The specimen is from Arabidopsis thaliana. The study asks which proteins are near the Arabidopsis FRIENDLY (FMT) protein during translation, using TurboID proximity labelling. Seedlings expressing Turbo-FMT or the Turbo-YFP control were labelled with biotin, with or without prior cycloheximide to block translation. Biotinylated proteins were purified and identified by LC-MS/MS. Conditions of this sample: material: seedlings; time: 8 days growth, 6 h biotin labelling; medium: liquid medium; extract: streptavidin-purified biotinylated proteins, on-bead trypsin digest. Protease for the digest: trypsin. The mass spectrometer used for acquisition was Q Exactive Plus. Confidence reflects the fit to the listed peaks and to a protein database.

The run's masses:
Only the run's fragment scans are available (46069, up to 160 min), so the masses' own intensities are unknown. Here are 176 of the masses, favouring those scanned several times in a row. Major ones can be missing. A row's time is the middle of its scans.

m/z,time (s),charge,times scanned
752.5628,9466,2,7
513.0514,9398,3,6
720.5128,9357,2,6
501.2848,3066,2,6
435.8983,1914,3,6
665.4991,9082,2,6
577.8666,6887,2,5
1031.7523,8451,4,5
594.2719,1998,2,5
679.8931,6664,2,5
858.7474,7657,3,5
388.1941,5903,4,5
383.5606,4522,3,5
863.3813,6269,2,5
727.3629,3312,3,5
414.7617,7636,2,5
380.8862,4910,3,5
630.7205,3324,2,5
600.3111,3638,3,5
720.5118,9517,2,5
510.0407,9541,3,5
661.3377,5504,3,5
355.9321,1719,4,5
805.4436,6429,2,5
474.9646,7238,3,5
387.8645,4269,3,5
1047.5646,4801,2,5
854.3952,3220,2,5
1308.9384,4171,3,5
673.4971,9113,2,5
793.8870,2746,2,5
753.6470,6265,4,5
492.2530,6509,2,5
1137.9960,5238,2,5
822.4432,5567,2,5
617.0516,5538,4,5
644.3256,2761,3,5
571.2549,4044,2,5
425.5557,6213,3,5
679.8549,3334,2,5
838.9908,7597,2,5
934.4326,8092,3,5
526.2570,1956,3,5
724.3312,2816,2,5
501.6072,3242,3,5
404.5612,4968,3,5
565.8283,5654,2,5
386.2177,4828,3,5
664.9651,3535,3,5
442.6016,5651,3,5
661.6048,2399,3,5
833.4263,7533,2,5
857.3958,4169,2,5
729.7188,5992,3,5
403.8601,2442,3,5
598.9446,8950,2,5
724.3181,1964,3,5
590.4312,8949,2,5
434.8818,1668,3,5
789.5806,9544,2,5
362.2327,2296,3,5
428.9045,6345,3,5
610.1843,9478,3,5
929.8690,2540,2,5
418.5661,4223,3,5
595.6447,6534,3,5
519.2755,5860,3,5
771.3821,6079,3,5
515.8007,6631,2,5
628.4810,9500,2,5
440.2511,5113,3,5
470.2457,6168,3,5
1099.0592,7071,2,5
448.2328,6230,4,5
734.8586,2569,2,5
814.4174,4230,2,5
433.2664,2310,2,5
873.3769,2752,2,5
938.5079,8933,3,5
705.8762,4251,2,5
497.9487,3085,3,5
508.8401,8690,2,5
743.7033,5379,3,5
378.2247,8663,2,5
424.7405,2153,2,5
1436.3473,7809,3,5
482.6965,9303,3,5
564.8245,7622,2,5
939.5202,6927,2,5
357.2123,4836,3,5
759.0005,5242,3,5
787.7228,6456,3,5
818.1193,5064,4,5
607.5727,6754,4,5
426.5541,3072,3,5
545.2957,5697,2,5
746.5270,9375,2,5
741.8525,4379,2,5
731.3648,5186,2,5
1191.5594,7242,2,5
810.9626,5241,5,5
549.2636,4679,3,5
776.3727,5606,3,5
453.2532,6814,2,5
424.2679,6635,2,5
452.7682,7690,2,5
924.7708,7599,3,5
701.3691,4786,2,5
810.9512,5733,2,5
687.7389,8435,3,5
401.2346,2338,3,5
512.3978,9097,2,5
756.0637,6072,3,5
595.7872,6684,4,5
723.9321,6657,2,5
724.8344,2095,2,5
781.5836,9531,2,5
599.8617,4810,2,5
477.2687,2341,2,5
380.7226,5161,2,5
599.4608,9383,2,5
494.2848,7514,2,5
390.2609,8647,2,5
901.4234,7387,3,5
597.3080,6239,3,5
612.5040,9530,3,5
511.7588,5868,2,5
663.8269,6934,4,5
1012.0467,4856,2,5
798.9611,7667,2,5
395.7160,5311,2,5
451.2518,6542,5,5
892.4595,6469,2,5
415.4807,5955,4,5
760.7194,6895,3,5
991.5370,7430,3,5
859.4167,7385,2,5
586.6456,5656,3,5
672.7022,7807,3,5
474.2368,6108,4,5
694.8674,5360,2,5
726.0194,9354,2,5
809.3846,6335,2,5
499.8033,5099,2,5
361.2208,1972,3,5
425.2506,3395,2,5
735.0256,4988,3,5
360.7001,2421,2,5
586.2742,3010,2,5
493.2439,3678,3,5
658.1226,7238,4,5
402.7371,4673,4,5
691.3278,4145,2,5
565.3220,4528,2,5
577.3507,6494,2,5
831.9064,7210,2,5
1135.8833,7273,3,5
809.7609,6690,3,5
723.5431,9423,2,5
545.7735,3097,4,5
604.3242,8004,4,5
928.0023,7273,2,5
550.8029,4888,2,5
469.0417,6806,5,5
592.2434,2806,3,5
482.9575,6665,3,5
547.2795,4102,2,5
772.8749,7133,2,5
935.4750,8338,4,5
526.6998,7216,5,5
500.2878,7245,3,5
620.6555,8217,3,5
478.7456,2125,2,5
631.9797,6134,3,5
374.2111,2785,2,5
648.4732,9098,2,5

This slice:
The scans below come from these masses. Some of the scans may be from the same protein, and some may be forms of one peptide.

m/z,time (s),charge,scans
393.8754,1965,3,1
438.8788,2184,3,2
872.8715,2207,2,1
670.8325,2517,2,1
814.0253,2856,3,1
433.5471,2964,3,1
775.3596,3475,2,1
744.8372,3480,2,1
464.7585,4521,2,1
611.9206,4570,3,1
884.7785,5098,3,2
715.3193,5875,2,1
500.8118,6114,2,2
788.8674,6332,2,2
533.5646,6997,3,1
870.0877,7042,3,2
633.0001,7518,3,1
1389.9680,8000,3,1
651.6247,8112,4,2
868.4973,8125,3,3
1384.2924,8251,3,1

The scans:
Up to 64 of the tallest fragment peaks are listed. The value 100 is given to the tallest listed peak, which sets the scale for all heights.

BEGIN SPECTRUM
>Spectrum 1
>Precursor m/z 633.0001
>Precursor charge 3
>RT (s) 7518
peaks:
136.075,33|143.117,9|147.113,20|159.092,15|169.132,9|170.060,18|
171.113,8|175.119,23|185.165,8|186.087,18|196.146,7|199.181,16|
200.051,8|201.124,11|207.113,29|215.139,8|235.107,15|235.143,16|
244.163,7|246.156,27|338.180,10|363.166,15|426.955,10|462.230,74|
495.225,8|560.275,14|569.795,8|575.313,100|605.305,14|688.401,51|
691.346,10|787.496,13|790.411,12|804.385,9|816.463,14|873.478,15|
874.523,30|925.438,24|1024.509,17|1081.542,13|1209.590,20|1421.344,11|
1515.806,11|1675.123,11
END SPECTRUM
Ion assignments: 575.313: y(5) | 462.230: y(4) | 688.401: y(6) | 207.113: a(2) | 246.156: y(2) | 925.438: b(8) | 175.119: y(1) | 1209.590: b(11) | 186.087: int. GQ | 1024.509: b(9) | 235.107: b(2) | 873.478: y(8) | 816.463: y(7) | 201.124: int. LS
Possible peptides:
- FSPVHELDVGQILSEAR (prob. 99%)

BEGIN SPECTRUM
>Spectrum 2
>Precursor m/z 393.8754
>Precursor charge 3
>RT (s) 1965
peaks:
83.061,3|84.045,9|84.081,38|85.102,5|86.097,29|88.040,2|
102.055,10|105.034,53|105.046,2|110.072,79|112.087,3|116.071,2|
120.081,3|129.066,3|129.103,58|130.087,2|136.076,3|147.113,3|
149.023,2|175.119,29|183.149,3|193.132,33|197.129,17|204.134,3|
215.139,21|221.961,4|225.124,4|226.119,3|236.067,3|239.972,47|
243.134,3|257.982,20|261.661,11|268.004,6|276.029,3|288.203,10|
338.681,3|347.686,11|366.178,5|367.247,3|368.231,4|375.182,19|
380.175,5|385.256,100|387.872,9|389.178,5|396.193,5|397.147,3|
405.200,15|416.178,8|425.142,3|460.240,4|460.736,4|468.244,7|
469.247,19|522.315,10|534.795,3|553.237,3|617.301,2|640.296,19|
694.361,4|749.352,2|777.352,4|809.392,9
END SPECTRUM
Ion assignments: 385.256: y(3) | 110.072: immonium H | 84.081: immonium K-17 | 193.132: y(3)^2 | 86.097: immonium L/I | 175.119: y(1) | 215.139: a(2) | 640.296: b(6)-18 | 469.247: y(8)^2 | 405.200: y(7)^2 | 347.686: y(6)^2 | 261.661: y(4)^2 | 522.315: y(4) | 288.203: y(2) | 102.055: a(1) | 387.872: precursor-18^3 | 809.392: y(7) | 84.045: immonium E-18 | 416.178: int. KDGD | 468.244: b(4)-18 | 389.178: b(7)-18^2 | 396.193: y(7)-18^2 | 460.240: y(8)-18^2 | 694.361: y(6) | 368.231: y(3)-17 | 460.736: y(8)-17^2 | 777.352: b(7)-18 | 225.124: b(2)-18 | 425.142: int. DGDH | 338.681: y(6)-18^2 | 367.247: y(3)-18 | 112.087: immonium R-17 | 243.134: b(2) | 88.040: immonium D
Possible peptides:
- ELKDGDHPLR (prob. 99%)

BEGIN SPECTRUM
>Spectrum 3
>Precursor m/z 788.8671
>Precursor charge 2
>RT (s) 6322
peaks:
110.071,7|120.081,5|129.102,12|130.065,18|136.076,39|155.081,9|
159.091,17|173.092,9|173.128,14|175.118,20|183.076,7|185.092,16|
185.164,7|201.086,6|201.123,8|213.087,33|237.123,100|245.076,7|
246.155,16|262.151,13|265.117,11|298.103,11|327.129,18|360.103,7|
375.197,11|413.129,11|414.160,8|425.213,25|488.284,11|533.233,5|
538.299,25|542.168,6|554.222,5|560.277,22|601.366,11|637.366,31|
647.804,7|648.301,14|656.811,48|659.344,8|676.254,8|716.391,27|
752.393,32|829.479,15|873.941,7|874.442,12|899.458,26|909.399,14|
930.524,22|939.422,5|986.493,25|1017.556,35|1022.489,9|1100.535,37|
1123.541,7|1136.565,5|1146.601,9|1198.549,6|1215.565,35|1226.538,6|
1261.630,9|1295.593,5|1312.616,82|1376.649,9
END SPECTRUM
Ion assignments: 1017.556: y(9) | 716.391: y(6) | 930.524: y(8) | 175.118: y(1) | 246.155: y(2) | 829.479: y(7) | 375.197: y(3) | 601.366: y(5) | 413.129: b(4)-18 | 298.103: b(3)-18 | 488.284: y(4) | 1146.601: y(10) | 1376.649: y(12) | 173.092: a(2) | 1261.630: y(11) | 360.103: int. DDE | 183.076: b(2)-18 | 542.168: b(5)-18 | 201.086: b(2)
Possible peptides:
- EADDESTIDILEAR (prob. 99%)
Likely interfering peptide: TYPDNSFDVIYSR, 2+, precursor 788.87. Ions: 262.151: y(2) | 265.117: b(2) | 425.213: y(3) | 538.299: y(4) | 637.366: y(5) | 752.393: y(6) | 899.458: y(7) | 986.493: y(8) | 1100.535: y(9) | 1215.565: y(10) | 1312.616: y(11)

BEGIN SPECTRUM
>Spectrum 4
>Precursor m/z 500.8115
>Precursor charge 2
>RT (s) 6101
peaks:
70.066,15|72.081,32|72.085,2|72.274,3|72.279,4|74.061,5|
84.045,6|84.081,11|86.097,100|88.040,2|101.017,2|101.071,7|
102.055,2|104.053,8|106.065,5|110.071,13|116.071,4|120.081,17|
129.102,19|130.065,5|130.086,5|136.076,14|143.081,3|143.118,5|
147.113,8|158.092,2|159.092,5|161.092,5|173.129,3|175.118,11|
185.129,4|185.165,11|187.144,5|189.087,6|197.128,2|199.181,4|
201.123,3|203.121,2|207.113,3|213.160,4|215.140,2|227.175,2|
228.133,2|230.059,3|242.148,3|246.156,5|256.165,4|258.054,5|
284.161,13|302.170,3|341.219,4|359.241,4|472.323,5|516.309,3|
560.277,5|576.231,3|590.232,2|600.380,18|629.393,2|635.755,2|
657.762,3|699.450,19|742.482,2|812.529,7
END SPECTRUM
Ion assignments: 86.097: immonium L/I | 72.081: immonium V | 699.450: y(6) | 600.380: y(5) | 284.161: b(3)-18 | 175.118: y(1) | 185.165: int. IV-28 | 812.529: y(7) | 101.071: immonium Q | 189.087: b(2) | 84.045: immonium Q-17 | 246.156: y(2) | 161.092: a(2) | 472.323: y(4) | 74.061: immonium T | 187.144: int. TI-28 | 213.160: int. IV | 341.219: int. IVQ | 199.181: int. LL-28 | 185.129: int. LA | 359.241: y(3) | 302.170: b(3) | 242.148: int. QL | 228.133: int. VQ | 227.175: int. LL | 158.092: y(1)-17 | 215.140: int. TI | 197.128: int. TI-18
Possible peptides:
- STIVQLLAR (prob. 99%)

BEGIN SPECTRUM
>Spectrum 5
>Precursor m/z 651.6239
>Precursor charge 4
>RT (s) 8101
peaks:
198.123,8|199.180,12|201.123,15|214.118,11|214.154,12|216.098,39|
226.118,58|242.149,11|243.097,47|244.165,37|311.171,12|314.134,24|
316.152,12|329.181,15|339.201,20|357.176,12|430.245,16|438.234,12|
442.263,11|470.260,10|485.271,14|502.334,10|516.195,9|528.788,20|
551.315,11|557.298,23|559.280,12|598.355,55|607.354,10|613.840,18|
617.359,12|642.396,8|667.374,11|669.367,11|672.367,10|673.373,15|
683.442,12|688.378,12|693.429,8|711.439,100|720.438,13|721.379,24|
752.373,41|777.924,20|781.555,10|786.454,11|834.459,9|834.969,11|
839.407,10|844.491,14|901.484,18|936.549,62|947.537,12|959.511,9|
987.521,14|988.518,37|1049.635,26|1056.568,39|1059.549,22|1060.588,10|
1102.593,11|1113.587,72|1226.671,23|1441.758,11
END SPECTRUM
Ion assignments: 711.439: b(6) | 1113.587: y(10) | 936.549: b(8) | 226.118: int. PQ | 598.355: b(5) | 1056.568: y(9) | 216.098: int. SQ | 1049.635: b(9) | 721.379: y(13)^2 | 1226.671: y(11) | 557.298: y(10)^2 | 339.201: int. LPQ | 528.788: y(9)^2 | 777.924: y(14)^2 | 613.840: y(11)^2 | 329.181: int. ISQ | 201.123: int. IS | 844.491: y(7) | 485.271: b(4) | 311.171: int. ISQ-18 | 214.154: int. LQ-28 | 617.359: y(5) | 683.442: a(6) | 357.176: int. LQD | 667.374: int. PQIISQ | 242.149: int. LQ | 1441.758: y(13) | 442.263: int. QIIS | 834.969: y(15)^2 13C | 470.260: int. LQDI | 502.334: y(4) | 959.511: y(8) | 834.459: y(15)^2 | 198.123: int. PQ-28 | 693.429: b(6)-18
Possible peptides:
- KLQDILPQIISQLGPDNLDNLKK (prob. 99%)

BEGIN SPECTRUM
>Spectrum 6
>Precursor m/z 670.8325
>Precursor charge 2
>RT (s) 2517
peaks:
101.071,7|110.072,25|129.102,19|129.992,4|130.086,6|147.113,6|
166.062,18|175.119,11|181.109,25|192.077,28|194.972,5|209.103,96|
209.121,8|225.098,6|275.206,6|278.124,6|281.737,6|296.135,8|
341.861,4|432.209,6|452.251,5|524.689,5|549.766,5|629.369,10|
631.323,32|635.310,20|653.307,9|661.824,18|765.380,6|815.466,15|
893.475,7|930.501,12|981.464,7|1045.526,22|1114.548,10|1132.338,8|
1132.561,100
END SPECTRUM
Ion assignments: 1132.561: y(11) | 209.103: b(2) | 181.109: a(2) | 110.072: immonium H | 1045.526: y(10) | 635.310: y(12)^2 | 661.824: precursor-18^2 | 815.466: y(8) | 930.501: y(9) | 175.119: y(1) | 629.369: y(6) | 1114.548: y(11)-18 | 296.135: b(3) | 101.071: immonium Q | 278.124: b(3)-18 | 225.098: int. HS
Possible peptides:
- AHSDDSVQAAAIR (prob. 99%)

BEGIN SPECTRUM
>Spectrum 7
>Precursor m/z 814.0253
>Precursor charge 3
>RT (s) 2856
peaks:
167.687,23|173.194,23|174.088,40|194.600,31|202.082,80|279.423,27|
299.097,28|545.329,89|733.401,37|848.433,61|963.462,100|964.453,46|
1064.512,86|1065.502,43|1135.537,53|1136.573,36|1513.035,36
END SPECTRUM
Ion assignments: 963.462: y(9) | 545.329: y(5) | 1064.512: y(10) | 202.082: b(2) | 848.433: y(8) | 1135.537: y(11) | 174.088: a(2) | 733.401: y(7) | 299.097: b(3)-18
Possible peptides:
- NSDGDEKSNTQEATDDSTPSTLK (prob. 90%)

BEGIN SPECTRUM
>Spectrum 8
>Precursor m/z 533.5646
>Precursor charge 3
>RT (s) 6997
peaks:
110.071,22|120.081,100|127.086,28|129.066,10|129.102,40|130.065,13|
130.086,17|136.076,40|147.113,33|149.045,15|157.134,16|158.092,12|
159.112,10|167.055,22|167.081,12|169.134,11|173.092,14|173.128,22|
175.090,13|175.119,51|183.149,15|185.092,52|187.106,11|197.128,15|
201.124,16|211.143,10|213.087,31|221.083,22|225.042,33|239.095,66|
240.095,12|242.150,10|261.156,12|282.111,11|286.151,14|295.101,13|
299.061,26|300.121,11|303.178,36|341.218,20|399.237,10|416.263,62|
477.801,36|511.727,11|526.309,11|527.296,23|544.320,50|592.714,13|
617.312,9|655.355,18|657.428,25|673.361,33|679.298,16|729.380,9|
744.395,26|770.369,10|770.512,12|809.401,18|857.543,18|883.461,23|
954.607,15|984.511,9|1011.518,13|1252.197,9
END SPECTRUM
Ion assignments: none
Possible peptides: no reliable match

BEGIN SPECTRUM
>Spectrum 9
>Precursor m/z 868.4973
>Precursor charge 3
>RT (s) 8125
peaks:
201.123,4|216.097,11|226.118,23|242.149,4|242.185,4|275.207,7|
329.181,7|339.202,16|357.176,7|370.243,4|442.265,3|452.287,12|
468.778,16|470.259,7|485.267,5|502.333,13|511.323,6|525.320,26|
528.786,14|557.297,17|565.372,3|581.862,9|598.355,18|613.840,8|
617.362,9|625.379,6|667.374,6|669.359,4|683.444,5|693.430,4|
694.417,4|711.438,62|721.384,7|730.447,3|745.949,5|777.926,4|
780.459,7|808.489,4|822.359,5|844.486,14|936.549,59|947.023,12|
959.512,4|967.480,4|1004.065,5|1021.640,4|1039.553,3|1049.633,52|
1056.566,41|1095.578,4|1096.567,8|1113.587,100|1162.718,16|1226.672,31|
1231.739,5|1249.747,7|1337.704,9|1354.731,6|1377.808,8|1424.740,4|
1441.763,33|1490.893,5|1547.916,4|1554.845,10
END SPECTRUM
The same neutral mass as scan 5, at another charge and at about the same time. Recurring here: that scan's y(9)^2, y(10), y(10)^2, y(11), y(11)^2, y(13), y(13)^2 and y(14)^2.
Ion assignments: 1113.587: y(10) | 711.438: b(6) | 936.549: b(8) | 1049.633: b(9) | 1056.566: y(9) | 1441.763: y(13) | 1226.672: y(11) | 525.320: b(9)^2 | 226.118: int. PQ | 598.355: b(5) | 557.297: y(10)^2 | 468.778: b(8)^2 | 1162.718: b(10) | 339.202: int. LPQ | 844.486: y(7) | 528.786: y(9)^2 | 502.333: y(4) | 947.023: y(17)^2 | 452.287: int. ILPQ | 216.097: int. SQ | 1554.845: y(14) | 1337.704: y(12)-17 | 617.362: y(5) | 581.862: b(10)^2 | 1377.808: b(12) | 613.840: y(11)^2 | 1096.567: y(10)-17 | 721.384: y(13)^2 | 1249.747: b(11) | 470.259: int. LQDI | 329.181: int. ISQ | 357.176: int. LQD | 275.207: y(2) | 625.379: b(11)^2 | 667.374: int. PQIISQ | 1354.731: y(12) | 485.267: b(4) | 1490.893: b(13) | 1231.739: b(11)-18 | 745.949: b(13)^2 | 683.444: a(6) | 1424.740: y(13)-17 | 694.417: b(6)-17 | 669.359: y(12)-17^2 | 242.185: b(2) | 959.512: y(8) | 242.149: int. LQ | 201.123: int. IS | 1095.578: y(10)-18 | 808.489: b(7) | 370.243: b(3) | 777.926: y(14)^2 | 1021.640: a(9) | 1547.916: b(14) | 693.430: b(6)-18 | 442.265: int. QIIS | 730.447: y(6)
Possible peptides:
- KLQDILPQIISQLGPDNLDNLKK (prob. 99%)

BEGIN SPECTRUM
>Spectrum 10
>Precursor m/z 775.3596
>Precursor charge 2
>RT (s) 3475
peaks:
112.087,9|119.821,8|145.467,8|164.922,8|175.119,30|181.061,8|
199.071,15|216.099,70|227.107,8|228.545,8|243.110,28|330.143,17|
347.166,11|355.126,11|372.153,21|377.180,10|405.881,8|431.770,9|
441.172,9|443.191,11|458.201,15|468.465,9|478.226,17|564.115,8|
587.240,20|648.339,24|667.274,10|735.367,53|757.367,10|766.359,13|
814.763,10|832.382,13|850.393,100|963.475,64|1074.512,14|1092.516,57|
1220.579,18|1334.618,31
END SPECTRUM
Ion assignments: 850.393: y(8) | 216.099: b(2) | 963.475: y(9) | 1092.516: y(10) | 735.367: y(7) | 1334.618: y(12) | 175.119: y(1) | 243.110: int. QN | 648.339: y(6) | 372.153: int. NQE | 587.240: b(5) | 1220.579: y(11) | 330.143: b(3) | 478.226: y(4) | 458.201: b(4) | 199.071: b(2)-17 | 1074.512: y(10)-18 | 766.359: precursor-18^2 | 832.382: y(8)-18 | 377.180: y(3) | 441.172: b(4)-17 | 112.087: immonium R-17
Possible peptides:
- SQNQELN(+0.98)SGLTSDR (prob. 99%)

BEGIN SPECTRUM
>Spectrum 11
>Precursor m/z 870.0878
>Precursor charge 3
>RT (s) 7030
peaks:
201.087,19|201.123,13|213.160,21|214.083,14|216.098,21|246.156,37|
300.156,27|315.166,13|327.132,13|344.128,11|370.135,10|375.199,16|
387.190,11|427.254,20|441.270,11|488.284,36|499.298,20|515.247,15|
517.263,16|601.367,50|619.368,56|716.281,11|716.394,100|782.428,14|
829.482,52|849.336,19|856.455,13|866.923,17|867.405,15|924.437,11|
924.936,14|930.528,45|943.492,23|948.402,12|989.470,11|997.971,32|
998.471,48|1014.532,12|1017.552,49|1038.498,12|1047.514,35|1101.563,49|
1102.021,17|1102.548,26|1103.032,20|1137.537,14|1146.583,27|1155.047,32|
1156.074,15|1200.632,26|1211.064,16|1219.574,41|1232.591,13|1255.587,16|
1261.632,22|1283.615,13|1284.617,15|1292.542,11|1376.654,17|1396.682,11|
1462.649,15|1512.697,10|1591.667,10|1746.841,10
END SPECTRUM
Relative to scan 3, the neutral mass is about 1031.52 Da heavier. Shared peaks include that scan's y(4), y(5), y(6), y(7), y(8), y(9), y(11) and y(12). Moved by the same mass: scan 3's b(2) to 1232.591 (b(11) here).
Ion assignments: 716.394: y(6) | 829.482: y(7) | 601.367: y(5) | 1017.552: y(9) | 998.471: y(17)^2 13C | 930.528: y(8) | 1219.574: y(21)^2 | 246.156: y(2) | 488.284: y(4) | 1047.514: y(18)^2 | 997.971: y(17)^2 | 1155.047: y(20)^2 | 300.156: b(3) | 1261.632: y(11) | 216.098: int. SQ | 427.254: int. ILEA | 1103.032: y(19)-17^2 | 201.087: int. AE | 1376.654: y(12) | 866.923: y(15)^2 | 375.199: y(3) | 1211.064: y(21)-17^2 | 515.247: b(5) | 1462.649: b(13) | 924.936: y(16)^2 13C | 1232.591: b(11) | 315.166: int. SQV | 1038.498: y(18)-18^2 | 387.190: b(4) | 924.437: y(16)^2
Possible peptides:
- VAESQVFDREADDESTIDILEAR (prob. 99%)

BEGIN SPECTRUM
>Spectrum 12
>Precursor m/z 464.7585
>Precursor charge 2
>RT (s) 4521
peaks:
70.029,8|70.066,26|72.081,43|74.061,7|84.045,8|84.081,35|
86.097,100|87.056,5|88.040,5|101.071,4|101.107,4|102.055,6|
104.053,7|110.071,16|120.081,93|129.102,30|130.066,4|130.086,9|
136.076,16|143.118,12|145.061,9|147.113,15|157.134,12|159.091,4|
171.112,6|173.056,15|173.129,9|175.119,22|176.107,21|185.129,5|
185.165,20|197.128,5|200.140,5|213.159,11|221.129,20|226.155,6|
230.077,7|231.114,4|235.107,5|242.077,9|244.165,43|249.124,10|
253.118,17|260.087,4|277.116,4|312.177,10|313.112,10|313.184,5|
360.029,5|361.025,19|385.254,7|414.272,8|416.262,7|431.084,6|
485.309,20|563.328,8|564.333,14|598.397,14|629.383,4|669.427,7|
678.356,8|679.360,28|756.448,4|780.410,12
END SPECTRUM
Ion assignments: 86.097: immonium L/I | 244.165: y(2) | 84.081: immonium K-17 | 129.102: y(1)-18 | 70.066: immonium P | 485.309: y(5) | 173.056: b(2) | 147.113: y(1) | 598.397: y(6) | 313.112: b(4)-18 | 242.077: b(3)-18 | 130.086: y(1)-17 | 145.061: a(2) | 414.272: y(4) | 669.427: y(7) | 226.155: y(2)-18 | 313.184: int. AIAG | 88.040: a(1) | 260.087: b(3) | 756.448: y(8) | 101.107: immonium K
Possible peptides:
- N(+0.98)GSAIAGLPK (prob. 98%)

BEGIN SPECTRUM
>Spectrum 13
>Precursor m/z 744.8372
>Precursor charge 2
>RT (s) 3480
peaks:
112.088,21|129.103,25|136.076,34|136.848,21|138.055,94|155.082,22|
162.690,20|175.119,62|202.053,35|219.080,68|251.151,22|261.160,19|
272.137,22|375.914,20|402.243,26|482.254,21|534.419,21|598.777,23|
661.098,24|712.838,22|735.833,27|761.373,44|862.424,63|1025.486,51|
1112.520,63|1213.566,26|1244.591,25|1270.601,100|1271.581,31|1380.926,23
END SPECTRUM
Ion assignments: 1270.601: y(11) | 219.080: b(2) | 862.424: y(7) | 1112.520: y(9) | 175.119: y(1) | 1025.486: y(8) | 761.373: y(6) | 136.076: immonium Y | 735.833: precursor-18^2 | 402.243: y(3) | 1213.566: y(10) | 598.777: y(10)-17^2 | 272.137: y(2)-17 | 155.082: b(2)-64 | 712.838: precursor-64^2 | 112.088: immonium R-17
Possible peptides:
- AM(+15.99)GTSYTETELNR (prob. 99%)

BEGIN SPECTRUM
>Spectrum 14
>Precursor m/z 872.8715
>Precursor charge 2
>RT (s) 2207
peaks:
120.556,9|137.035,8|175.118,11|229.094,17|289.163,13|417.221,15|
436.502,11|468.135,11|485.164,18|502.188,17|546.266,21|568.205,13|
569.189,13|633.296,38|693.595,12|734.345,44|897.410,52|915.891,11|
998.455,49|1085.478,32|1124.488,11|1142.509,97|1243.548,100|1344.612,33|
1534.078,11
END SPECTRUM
Ion assignments: 1243.548: y(11) | 1142.509: y(10) | 897.410: y(7) | 998.455: y(8) | 734.345: y(6) | 633.296: y(5) | 1344.612: y(12) | 1085.478: y(9) | 546.266: y(4) | 485.164: b(5)-17 | 502.188: b(5) | 229.094: int. NN | 417.221: y(3) | 289.163: y(2) | 175.118: y(1) | 1124.488: y(10)-18
Possible peptides:
- GDNNTTGSTYTSEQNR (prob. 99%)

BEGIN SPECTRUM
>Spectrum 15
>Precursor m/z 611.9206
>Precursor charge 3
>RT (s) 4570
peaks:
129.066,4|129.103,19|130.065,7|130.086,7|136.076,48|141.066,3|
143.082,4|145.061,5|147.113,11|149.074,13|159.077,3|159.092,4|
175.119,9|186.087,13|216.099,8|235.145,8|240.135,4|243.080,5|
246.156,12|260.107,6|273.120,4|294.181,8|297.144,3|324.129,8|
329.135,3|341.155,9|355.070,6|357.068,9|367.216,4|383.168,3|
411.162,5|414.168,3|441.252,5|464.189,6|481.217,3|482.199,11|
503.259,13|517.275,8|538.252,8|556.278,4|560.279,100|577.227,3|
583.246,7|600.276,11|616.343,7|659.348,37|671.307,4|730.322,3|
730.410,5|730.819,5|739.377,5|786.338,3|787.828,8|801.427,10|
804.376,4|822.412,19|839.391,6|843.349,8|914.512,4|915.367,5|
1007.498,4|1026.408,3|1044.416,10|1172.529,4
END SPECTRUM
Ion assignments: 129.103: y(1)-18 | 147.113: y(1) | 1044.416: y(8) | 787.828: y(13)^2 | 843.349: y(14)-17^2 | 294.181: y(2) | 130.086: y(1)-17 | 260.107: b(2) | 441.252: y(3) | 243.080: b(2)-17 | 915.367: y(7) | 730.819: y(12)^2 13C | 556.278: y(4) | 671.307: y(5) | 1172.529: y(9) | 786.338: y(6) | 730.322: y(12)^2 | 1026.408: y(8)-18
Possible peptides:
- MQDGTEKEEDDDFFK (prob. 99%)

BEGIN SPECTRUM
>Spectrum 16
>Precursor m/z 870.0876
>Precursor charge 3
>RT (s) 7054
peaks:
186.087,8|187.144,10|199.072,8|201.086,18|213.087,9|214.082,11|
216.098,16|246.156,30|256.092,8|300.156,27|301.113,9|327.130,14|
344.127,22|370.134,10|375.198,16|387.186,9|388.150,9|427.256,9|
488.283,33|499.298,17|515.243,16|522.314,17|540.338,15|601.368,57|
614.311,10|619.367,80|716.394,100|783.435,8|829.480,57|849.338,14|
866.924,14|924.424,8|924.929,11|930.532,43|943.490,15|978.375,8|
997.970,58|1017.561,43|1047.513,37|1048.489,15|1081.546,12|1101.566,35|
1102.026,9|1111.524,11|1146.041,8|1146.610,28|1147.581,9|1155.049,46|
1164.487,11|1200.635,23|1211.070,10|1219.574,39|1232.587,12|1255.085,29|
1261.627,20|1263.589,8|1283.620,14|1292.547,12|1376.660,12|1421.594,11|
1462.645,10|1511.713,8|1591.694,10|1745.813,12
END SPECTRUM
Same precursor as scan 11 and at about the same time. Recurring here: scan 11's y(11), y(12), y(15)^2, y(16)^2, y(17)^2, y(18)^2, y(20)^2 and y(21)^2.
Ion assignments: 716.394: y(6) | 997.970: y(17)^2 | 829.480: y(7) | 601.368: y(5) | 1155.049: y(20)^2 | 930.532: y(8) | 1017.561: y(9) | 1219.574: y(21)^2 | 1047.513: y(18)^2 | 488.283: y(4) | 246.156: y(2) | 1255.085: y(22)^2 | 1146.610: y(10) | 300.156: b(3) | 1261.627: y(11) | 201.086: int. AE | 375.198: y(3) | 216.098: int. SQ | 515.243: b(5) | 866.924: y(15)^2 | 1376.660: y(12) | 1232.587: b(11) | 1111.524: y(19)^2 | 924.929: y(16)^2 13C | 1591.694: b(14) | 1211.070: y(21)-17^2 | 614.311: b(6) | 1462.645: b(13) | 387.186: b(4) | 427.256: int. ILEA | 1146.041: y(20)-18^2 | 924.424: y(16)^2
Possible peptides:
- VAESQVFDREADDESTIDILEAR (prob. 99%)

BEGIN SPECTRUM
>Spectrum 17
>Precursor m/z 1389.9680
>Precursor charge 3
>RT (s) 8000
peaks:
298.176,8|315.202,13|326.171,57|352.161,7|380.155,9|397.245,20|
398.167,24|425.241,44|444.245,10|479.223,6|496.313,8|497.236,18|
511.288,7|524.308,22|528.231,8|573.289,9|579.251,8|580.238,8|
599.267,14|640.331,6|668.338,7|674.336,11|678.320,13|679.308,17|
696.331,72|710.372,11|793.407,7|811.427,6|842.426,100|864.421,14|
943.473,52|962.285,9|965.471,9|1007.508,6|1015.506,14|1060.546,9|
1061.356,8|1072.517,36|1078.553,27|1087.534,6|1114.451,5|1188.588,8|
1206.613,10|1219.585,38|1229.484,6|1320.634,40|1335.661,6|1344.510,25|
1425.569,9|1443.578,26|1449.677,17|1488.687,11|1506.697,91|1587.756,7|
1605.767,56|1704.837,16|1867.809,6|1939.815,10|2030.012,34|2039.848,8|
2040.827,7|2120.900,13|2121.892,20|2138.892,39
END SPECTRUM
Ion assignments: 842.426: y(8) | 1506.697: y(14) | 696.331: b(8) | 326.171: int. PDL | 1605.767: y(15) | 943.473: y(9) | 425.241: int. VPDL | 1320.634: y(12) | 2138.892: b(21) | 1219.585: y(11) | 1072.517: y(10) | 2030.012: y(19) | 1078.553: b(12) | 398.167: int. PGAGD | 524.308: int. PDLVV | 2121.892: b(21)-17 | 497.236: int. PGAGDV | 679.308: b(8)-17 | 1449.677: y(13) | 1704.837: y(16) | 599.267: int. PATEEA | 1015.506: y(19)^2 | 864.421: b(10) | 2120.900: b(21)-18 | 678.320: b(8)-18 | 315.202: y(3) | 1488.687: y(14)-18 | 674.336: y(6) | 444.245: y(4) | 1206.613: b(13) | 573.289: y(5) | 1060.546: b(12)-18 | 965.471: b(11) | 298.176: y(3)-17 | 579.251: b(7)-18 | 528.231: int. PATEE | 2039.848: b(20) | 580.238: b(7)-17 | 668.338: a(8) | 1587.756: y(15)-18 | 511.288: int. PATIQ | 640.331: int. PATIQE | 1335.661: b(14)
Possible peptides:
- QAPGAGDVPATIQEEDDDDDVPDLVVGETFETPATEEAPK (prob. 99%)

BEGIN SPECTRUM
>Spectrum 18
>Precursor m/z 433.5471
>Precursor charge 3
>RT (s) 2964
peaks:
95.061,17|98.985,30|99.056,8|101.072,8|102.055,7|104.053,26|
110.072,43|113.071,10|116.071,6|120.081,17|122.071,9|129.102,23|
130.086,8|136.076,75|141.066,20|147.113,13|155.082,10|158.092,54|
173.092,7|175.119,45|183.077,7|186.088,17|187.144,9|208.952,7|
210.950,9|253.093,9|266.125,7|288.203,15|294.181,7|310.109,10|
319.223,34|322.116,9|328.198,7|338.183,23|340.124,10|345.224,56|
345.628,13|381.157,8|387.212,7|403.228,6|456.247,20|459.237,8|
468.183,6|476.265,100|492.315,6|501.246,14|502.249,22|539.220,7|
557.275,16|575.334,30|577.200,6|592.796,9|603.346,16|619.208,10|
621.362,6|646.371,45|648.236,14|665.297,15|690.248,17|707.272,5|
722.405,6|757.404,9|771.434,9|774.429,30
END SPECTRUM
Ion assignments: 476.265: y(4) | 345.224: y(3) | 158.092: a(2) | 175.119: y(1) | 646.371: y(6) | 110.072: immonium H | 774.429: y(7) | 575.334: y(5) | 104.053: immonium M | 456.247: y(8)^2 | 186.088: b(2) | 557.275: y(10)^2 | 288.203: y(2) | 340.124: int. SDH | 253.093: int. DH | 757.404: y(7)-17 | 592.796: y(11)^2 | 322.116: int. SDH-18 | 459.237: y(4)-17 | 101.072: immonium Q | 328.198: y(3)-17 | 266.125: int. HQ | 468.183: int. SDHQ | 707.272: b(7)-17
Possible peptides:
- NASDHQAVMGLR (prob. 99%)

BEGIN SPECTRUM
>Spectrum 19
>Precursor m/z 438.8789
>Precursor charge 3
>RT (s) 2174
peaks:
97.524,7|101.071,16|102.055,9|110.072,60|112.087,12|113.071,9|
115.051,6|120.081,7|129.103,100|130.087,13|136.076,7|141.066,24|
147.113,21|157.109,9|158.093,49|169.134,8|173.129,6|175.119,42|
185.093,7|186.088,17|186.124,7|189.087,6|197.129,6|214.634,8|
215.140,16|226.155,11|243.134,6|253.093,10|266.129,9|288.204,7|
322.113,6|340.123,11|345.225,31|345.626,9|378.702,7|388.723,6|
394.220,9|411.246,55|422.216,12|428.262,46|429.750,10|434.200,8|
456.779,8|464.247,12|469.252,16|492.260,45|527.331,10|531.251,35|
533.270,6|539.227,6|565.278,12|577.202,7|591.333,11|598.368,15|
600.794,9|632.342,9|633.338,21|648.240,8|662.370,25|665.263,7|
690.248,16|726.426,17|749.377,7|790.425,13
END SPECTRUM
Relative to scan 18, this peptide measures about 16.00 Da heavier. Recurring here: that scan's b(2), y(1), y(2) and y(3). Shifted by that mass, divided by the ion's charge: that scan's y(4) to 492.260, y(5) to 591.333, y(6) to 662.370, y(7) to 790.425, y(8)^2 to 464.247.
Ion assignments: 110.072: immonium H | 158.093: a(2) | 428.262: y(4)-64 | 492.260: y(4) | 175.119: y(1) | 345.225: y(3) | 662.370: y(6) | 186.088: b(2) | 726.426: y(7)-64 | 101.071: immonium Q | 598.368: y(6)-64 | 790.425: y(7) | 464.247: y(8)^2 | 112.087: immonium R-17 | 565.278: y(10)^2 | 591.333: y(5) | 340.123: int. SDH | 527.331: y(5)-64 | 600.794: y(11)^2 | 157.109: y(1)-18 | 288.204: y(2) | 322.113: int. SDH-18
Possible peptides:
- NASDHQAVM(+15.99)GLR (prob. 99%)

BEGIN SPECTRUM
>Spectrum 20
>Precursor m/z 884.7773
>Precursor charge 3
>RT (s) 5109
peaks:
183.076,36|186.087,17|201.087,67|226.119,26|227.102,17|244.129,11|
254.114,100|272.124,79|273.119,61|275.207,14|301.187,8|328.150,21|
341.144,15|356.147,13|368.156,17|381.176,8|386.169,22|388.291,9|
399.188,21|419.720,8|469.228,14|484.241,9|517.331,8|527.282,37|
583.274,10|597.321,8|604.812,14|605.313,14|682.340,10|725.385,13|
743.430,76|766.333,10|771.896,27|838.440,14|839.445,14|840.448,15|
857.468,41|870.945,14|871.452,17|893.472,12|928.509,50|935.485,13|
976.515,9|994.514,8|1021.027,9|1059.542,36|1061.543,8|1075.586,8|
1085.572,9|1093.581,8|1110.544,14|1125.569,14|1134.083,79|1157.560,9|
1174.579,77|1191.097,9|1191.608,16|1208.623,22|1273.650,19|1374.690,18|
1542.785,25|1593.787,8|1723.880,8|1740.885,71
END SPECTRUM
Ion assignments: 254.114: b(3)-18 | 1134.083: y(21)^2 | 272.124: b(3) | 1174.579: y(10) | 743.430: y(6) | 1740.885: y(16) | 201.087: b(2) | 273.119: int. SAN | 928.509: y(8) | 857.468: y(7) | 527.282: int. PETAK | 1059.542: y(9) | 183.076: b(2)-18 | 771.896: y(14)^2 | 1542.785: y(14) | 386.169: b(4) | 399.188: int. PETA | 328.150: int. PET | 1273.650: y(11) | 1374.690: y(12) | 227.102: int. PE | 871.452: y(16)^2 13C | 186.087: int. AN | 368.156: b(4)-18 | 1191.608: y(22)^2 13C | 840.448: y(7)-17 | 341.144: int. NPE | 1125.569: y(21)-17^2 | 275.207: y(2) | 1110.544: b(11) | 870.945: y(16)^2 | 469.228: int. PEEL | 356.147: int. PEE | 244.129: a(3) | 766.333: b(8)-18 | 388.291: y(3) | 484.241: int. PATVD | 1191.097: y(22)^2 | 1021.027: y(19)^2 | 1157.560: y(10)-17 | 517.331: y(4) | 1593.787: b(16) | 597.321: int. PEELK | 301.187: int. TAK
Possible peptides:
- (+42.01)-ASANPETAKPTPATVDMANPEELKK (prob. 99%)

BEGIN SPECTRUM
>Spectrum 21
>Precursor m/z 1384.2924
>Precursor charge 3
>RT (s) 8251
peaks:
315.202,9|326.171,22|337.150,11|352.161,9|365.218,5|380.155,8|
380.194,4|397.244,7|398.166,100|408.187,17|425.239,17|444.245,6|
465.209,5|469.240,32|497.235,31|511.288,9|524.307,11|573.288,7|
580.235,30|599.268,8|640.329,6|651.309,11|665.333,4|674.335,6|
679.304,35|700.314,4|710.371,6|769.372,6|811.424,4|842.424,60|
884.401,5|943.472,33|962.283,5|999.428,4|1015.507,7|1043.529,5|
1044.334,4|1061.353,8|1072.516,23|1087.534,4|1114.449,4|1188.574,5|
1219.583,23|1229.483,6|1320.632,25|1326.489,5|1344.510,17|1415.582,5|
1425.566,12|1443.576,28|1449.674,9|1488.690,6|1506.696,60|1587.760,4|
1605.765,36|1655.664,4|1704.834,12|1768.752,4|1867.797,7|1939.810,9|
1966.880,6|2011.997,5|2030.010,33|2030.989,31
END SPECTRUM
Against scan 17, the neutral mass is about 17.03 Da lighter. Shared peaks include that scan's y(11), y(12), y(13), y(14), y(15), y(16), y(19) and y(19)^2. Shifted by that mass: scan 17's b(8) to 679.304.
Ion assignments: 398.166: int. PGAGD | 1506.696: y(14) | 842.424: y(8) | 1605.765: y(15) | 679.304: b(8) | 943.472: y(9) | 2030.010: y(19) | 497.235: int. PGAGDV | 580.235: b(7) | 1320.632: y(12) | 1219.583: y(11) | 1072.516: y(10) | 326.171: int. PDL | 425.239: int. VPDL | 408.187: b(5) | 1704.834: y(16) | 337.150: b(4) | 651.309: a(8) | 524.307: int. PDLVV | 1449.674: y(13) | 315.202: y(3) | 511.288: int. PATIQ | 599.268: int. PATEEA | 1015.507: y(19)^2 | 573.288: y(5) | 444.245: y(4) | 674.335: y(6) | 640.329: int. PATIQE | 1488.690: y(14)-18 | 465.209: b(6) | 2011.997: y(19)-18 | 1587.760: y(15)-18 | 380.194: a(5)
Possible peptides:
- (-17.03)-QAPGAGDVPATIQEEDDDDDVPDLVVGETFETPATEEAPK (prob. 90%)

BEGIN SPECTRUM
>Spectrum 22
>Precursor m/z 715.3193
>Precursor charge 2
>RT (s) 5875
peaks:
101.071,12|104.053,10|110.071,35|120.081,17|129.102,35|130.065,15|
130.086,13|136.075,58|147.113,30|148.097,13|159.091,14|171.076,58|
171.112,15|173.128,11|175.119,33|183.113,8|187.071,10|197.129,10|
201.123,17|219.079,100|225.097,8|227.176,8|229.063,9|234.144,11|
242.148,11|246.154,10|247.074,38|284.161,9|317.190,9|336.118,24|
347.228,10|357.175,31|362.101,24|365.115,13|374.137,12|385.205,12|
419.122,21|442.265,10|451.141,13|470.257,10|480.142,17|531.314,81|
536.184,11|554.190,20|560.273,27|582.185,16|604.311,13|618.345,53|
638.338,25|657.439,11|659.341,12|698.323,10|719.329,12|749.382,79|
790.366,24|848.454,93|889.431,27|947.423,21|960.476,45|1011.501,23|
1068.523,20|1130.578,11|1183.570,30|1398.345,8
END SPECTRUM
Ion assignments: 219.079: a(2) | 848.454: y(8) | 531.314: y(5) | 749.382: y(7) | 136.075: immonium Y | 618.345: y(6) | 247.074: b(2) | 129.102: y(1)-18 | 1183.570: y(11) | 147.113: y(1) | 336.118: int. DGY | 362.101: b(3) | 419.122: b(4) | 554.190: a(5) | 201.123: int. SL | 582.185: b(5) | 130.086: y(1)-17 | 385.205: int. SPSL | 234.144: y(2) | 173.128: int. SL-28 | 347.228: y(3) | 104.053: immonium M | 229.063: b(2)-18 | 183.113: int. SL-18
Possible peptides:
- DMDGYVMSPSLSK (prob. 99%)
Likely interfering peptide: ADIGIAVADATDAAR, 2+, precursor 715.37. Ions: 175.119: y(1) | 187.071: b(2) | 246.154: y(2) | 317.190: y(3) | 357.175: b(4) | 470.257: b(5) | 719.329: y(7) | 790.366: y(8) | 889.431: y(9) | 960.476: y(10) | 1130.578: y(12)

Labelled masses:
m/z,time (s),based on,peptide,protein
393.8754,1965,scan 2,ELKDGDHPLR,NCBP
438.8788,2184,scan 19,NASDHQAVM(+15.99)GLR,NCBP
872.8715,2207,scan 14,GDNNTTGSTYTSEQNR,YTH domain-containing protein (Q9LUT8)
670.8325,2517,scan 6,AHSDDSVQAAAIR,CAMTA3
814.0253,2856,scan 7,NSDGDEKSNTQEATDDSTPSTLK,YTH domain-containing protein (Q9LUT8)
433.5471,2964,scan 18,NASDHQAVMGLR,NCBP
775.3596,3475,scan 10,SQNQELN(+0.98)SGLTSDR,CAMTA3
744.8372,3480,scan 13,AM(+15.99)GTSYTETELNR,CML27
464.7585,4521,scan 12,N(+0.98)GSAIAGLPK,YTH domain-containing protein (Q9LUT8)
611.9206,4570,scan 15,MQDGTEKEEDDDFFK,CAMTA3
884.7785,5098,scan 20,(+42.01)-ASANPETAKPTPATVDMANPEELKK,CML27
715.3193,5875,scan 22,DMDGYVMSPSLSK,CAMTA3
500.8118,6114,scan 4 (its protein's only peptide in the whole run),STIVQLLAR,ABCB28 (rests on one peptide)
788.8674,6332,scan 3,EADDESTIDILEAR,CAMTA3
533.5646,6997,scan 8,unknown,-
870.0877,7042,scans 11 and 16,VAESQVFDREADDESTIDILEAR,CAMTA3
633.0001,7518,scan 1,FSPVHELDVGQILSEAR,CAMTA3
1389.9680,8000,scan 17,QAPGAGDVPATIQEEDDDDDVPDLVVGETFETPATEEAPK,At1g73230
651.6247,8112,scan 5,KLQDILPQIISQLGPDNLDNLKK,At1g73230
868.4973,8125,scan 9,KLQDILPQIISQLGPDNLDNLKK,At1g73230
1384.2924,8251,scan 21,(-17.03)-QAPGAGDVPATIQEEDDDDDVPDLVVGETFETPATEEAPK,At1g73230

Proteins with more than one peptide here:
- Scans 1, 3, 6, 10, 11, 15, 16 and 22: 7 peptides of Calmodulin-binding transcription activator 3 (CAMTA3, Q8GSA7). These scans cover residues 7-23, 338-351, 447-459, 552-574, 846-858 and 931-945 of its 1032 residues.
- Scans 2, 18 and 19: 2 peptides of Eukaryotic translation initiation factor NCBP (NCBP, Q9FK59). These scans cover residues 37-46 and 173-184 of its 221 residues.
- Scans 5, 9, 17 and 21: 2 peptides of Nascent polypeptide-associated complex subunit beta (At1g73230, Q9CAT7). These scans cover residues 92-114 and 122-161 of its 165 residues.
- Scans 7, 12 and 14: 3 peptides of YTH domain-containing protein (Q9LUT8). These scans cover residues 980-989, 1059-1074 and 1338-1360 of its 1455 residues.
- Scans 13 and 20: 2 peptides of Probable calcium-binding protein CML27 (CML27, Q9LE22). These scans cover residues 2-26 and 50-62 of its 170 residues.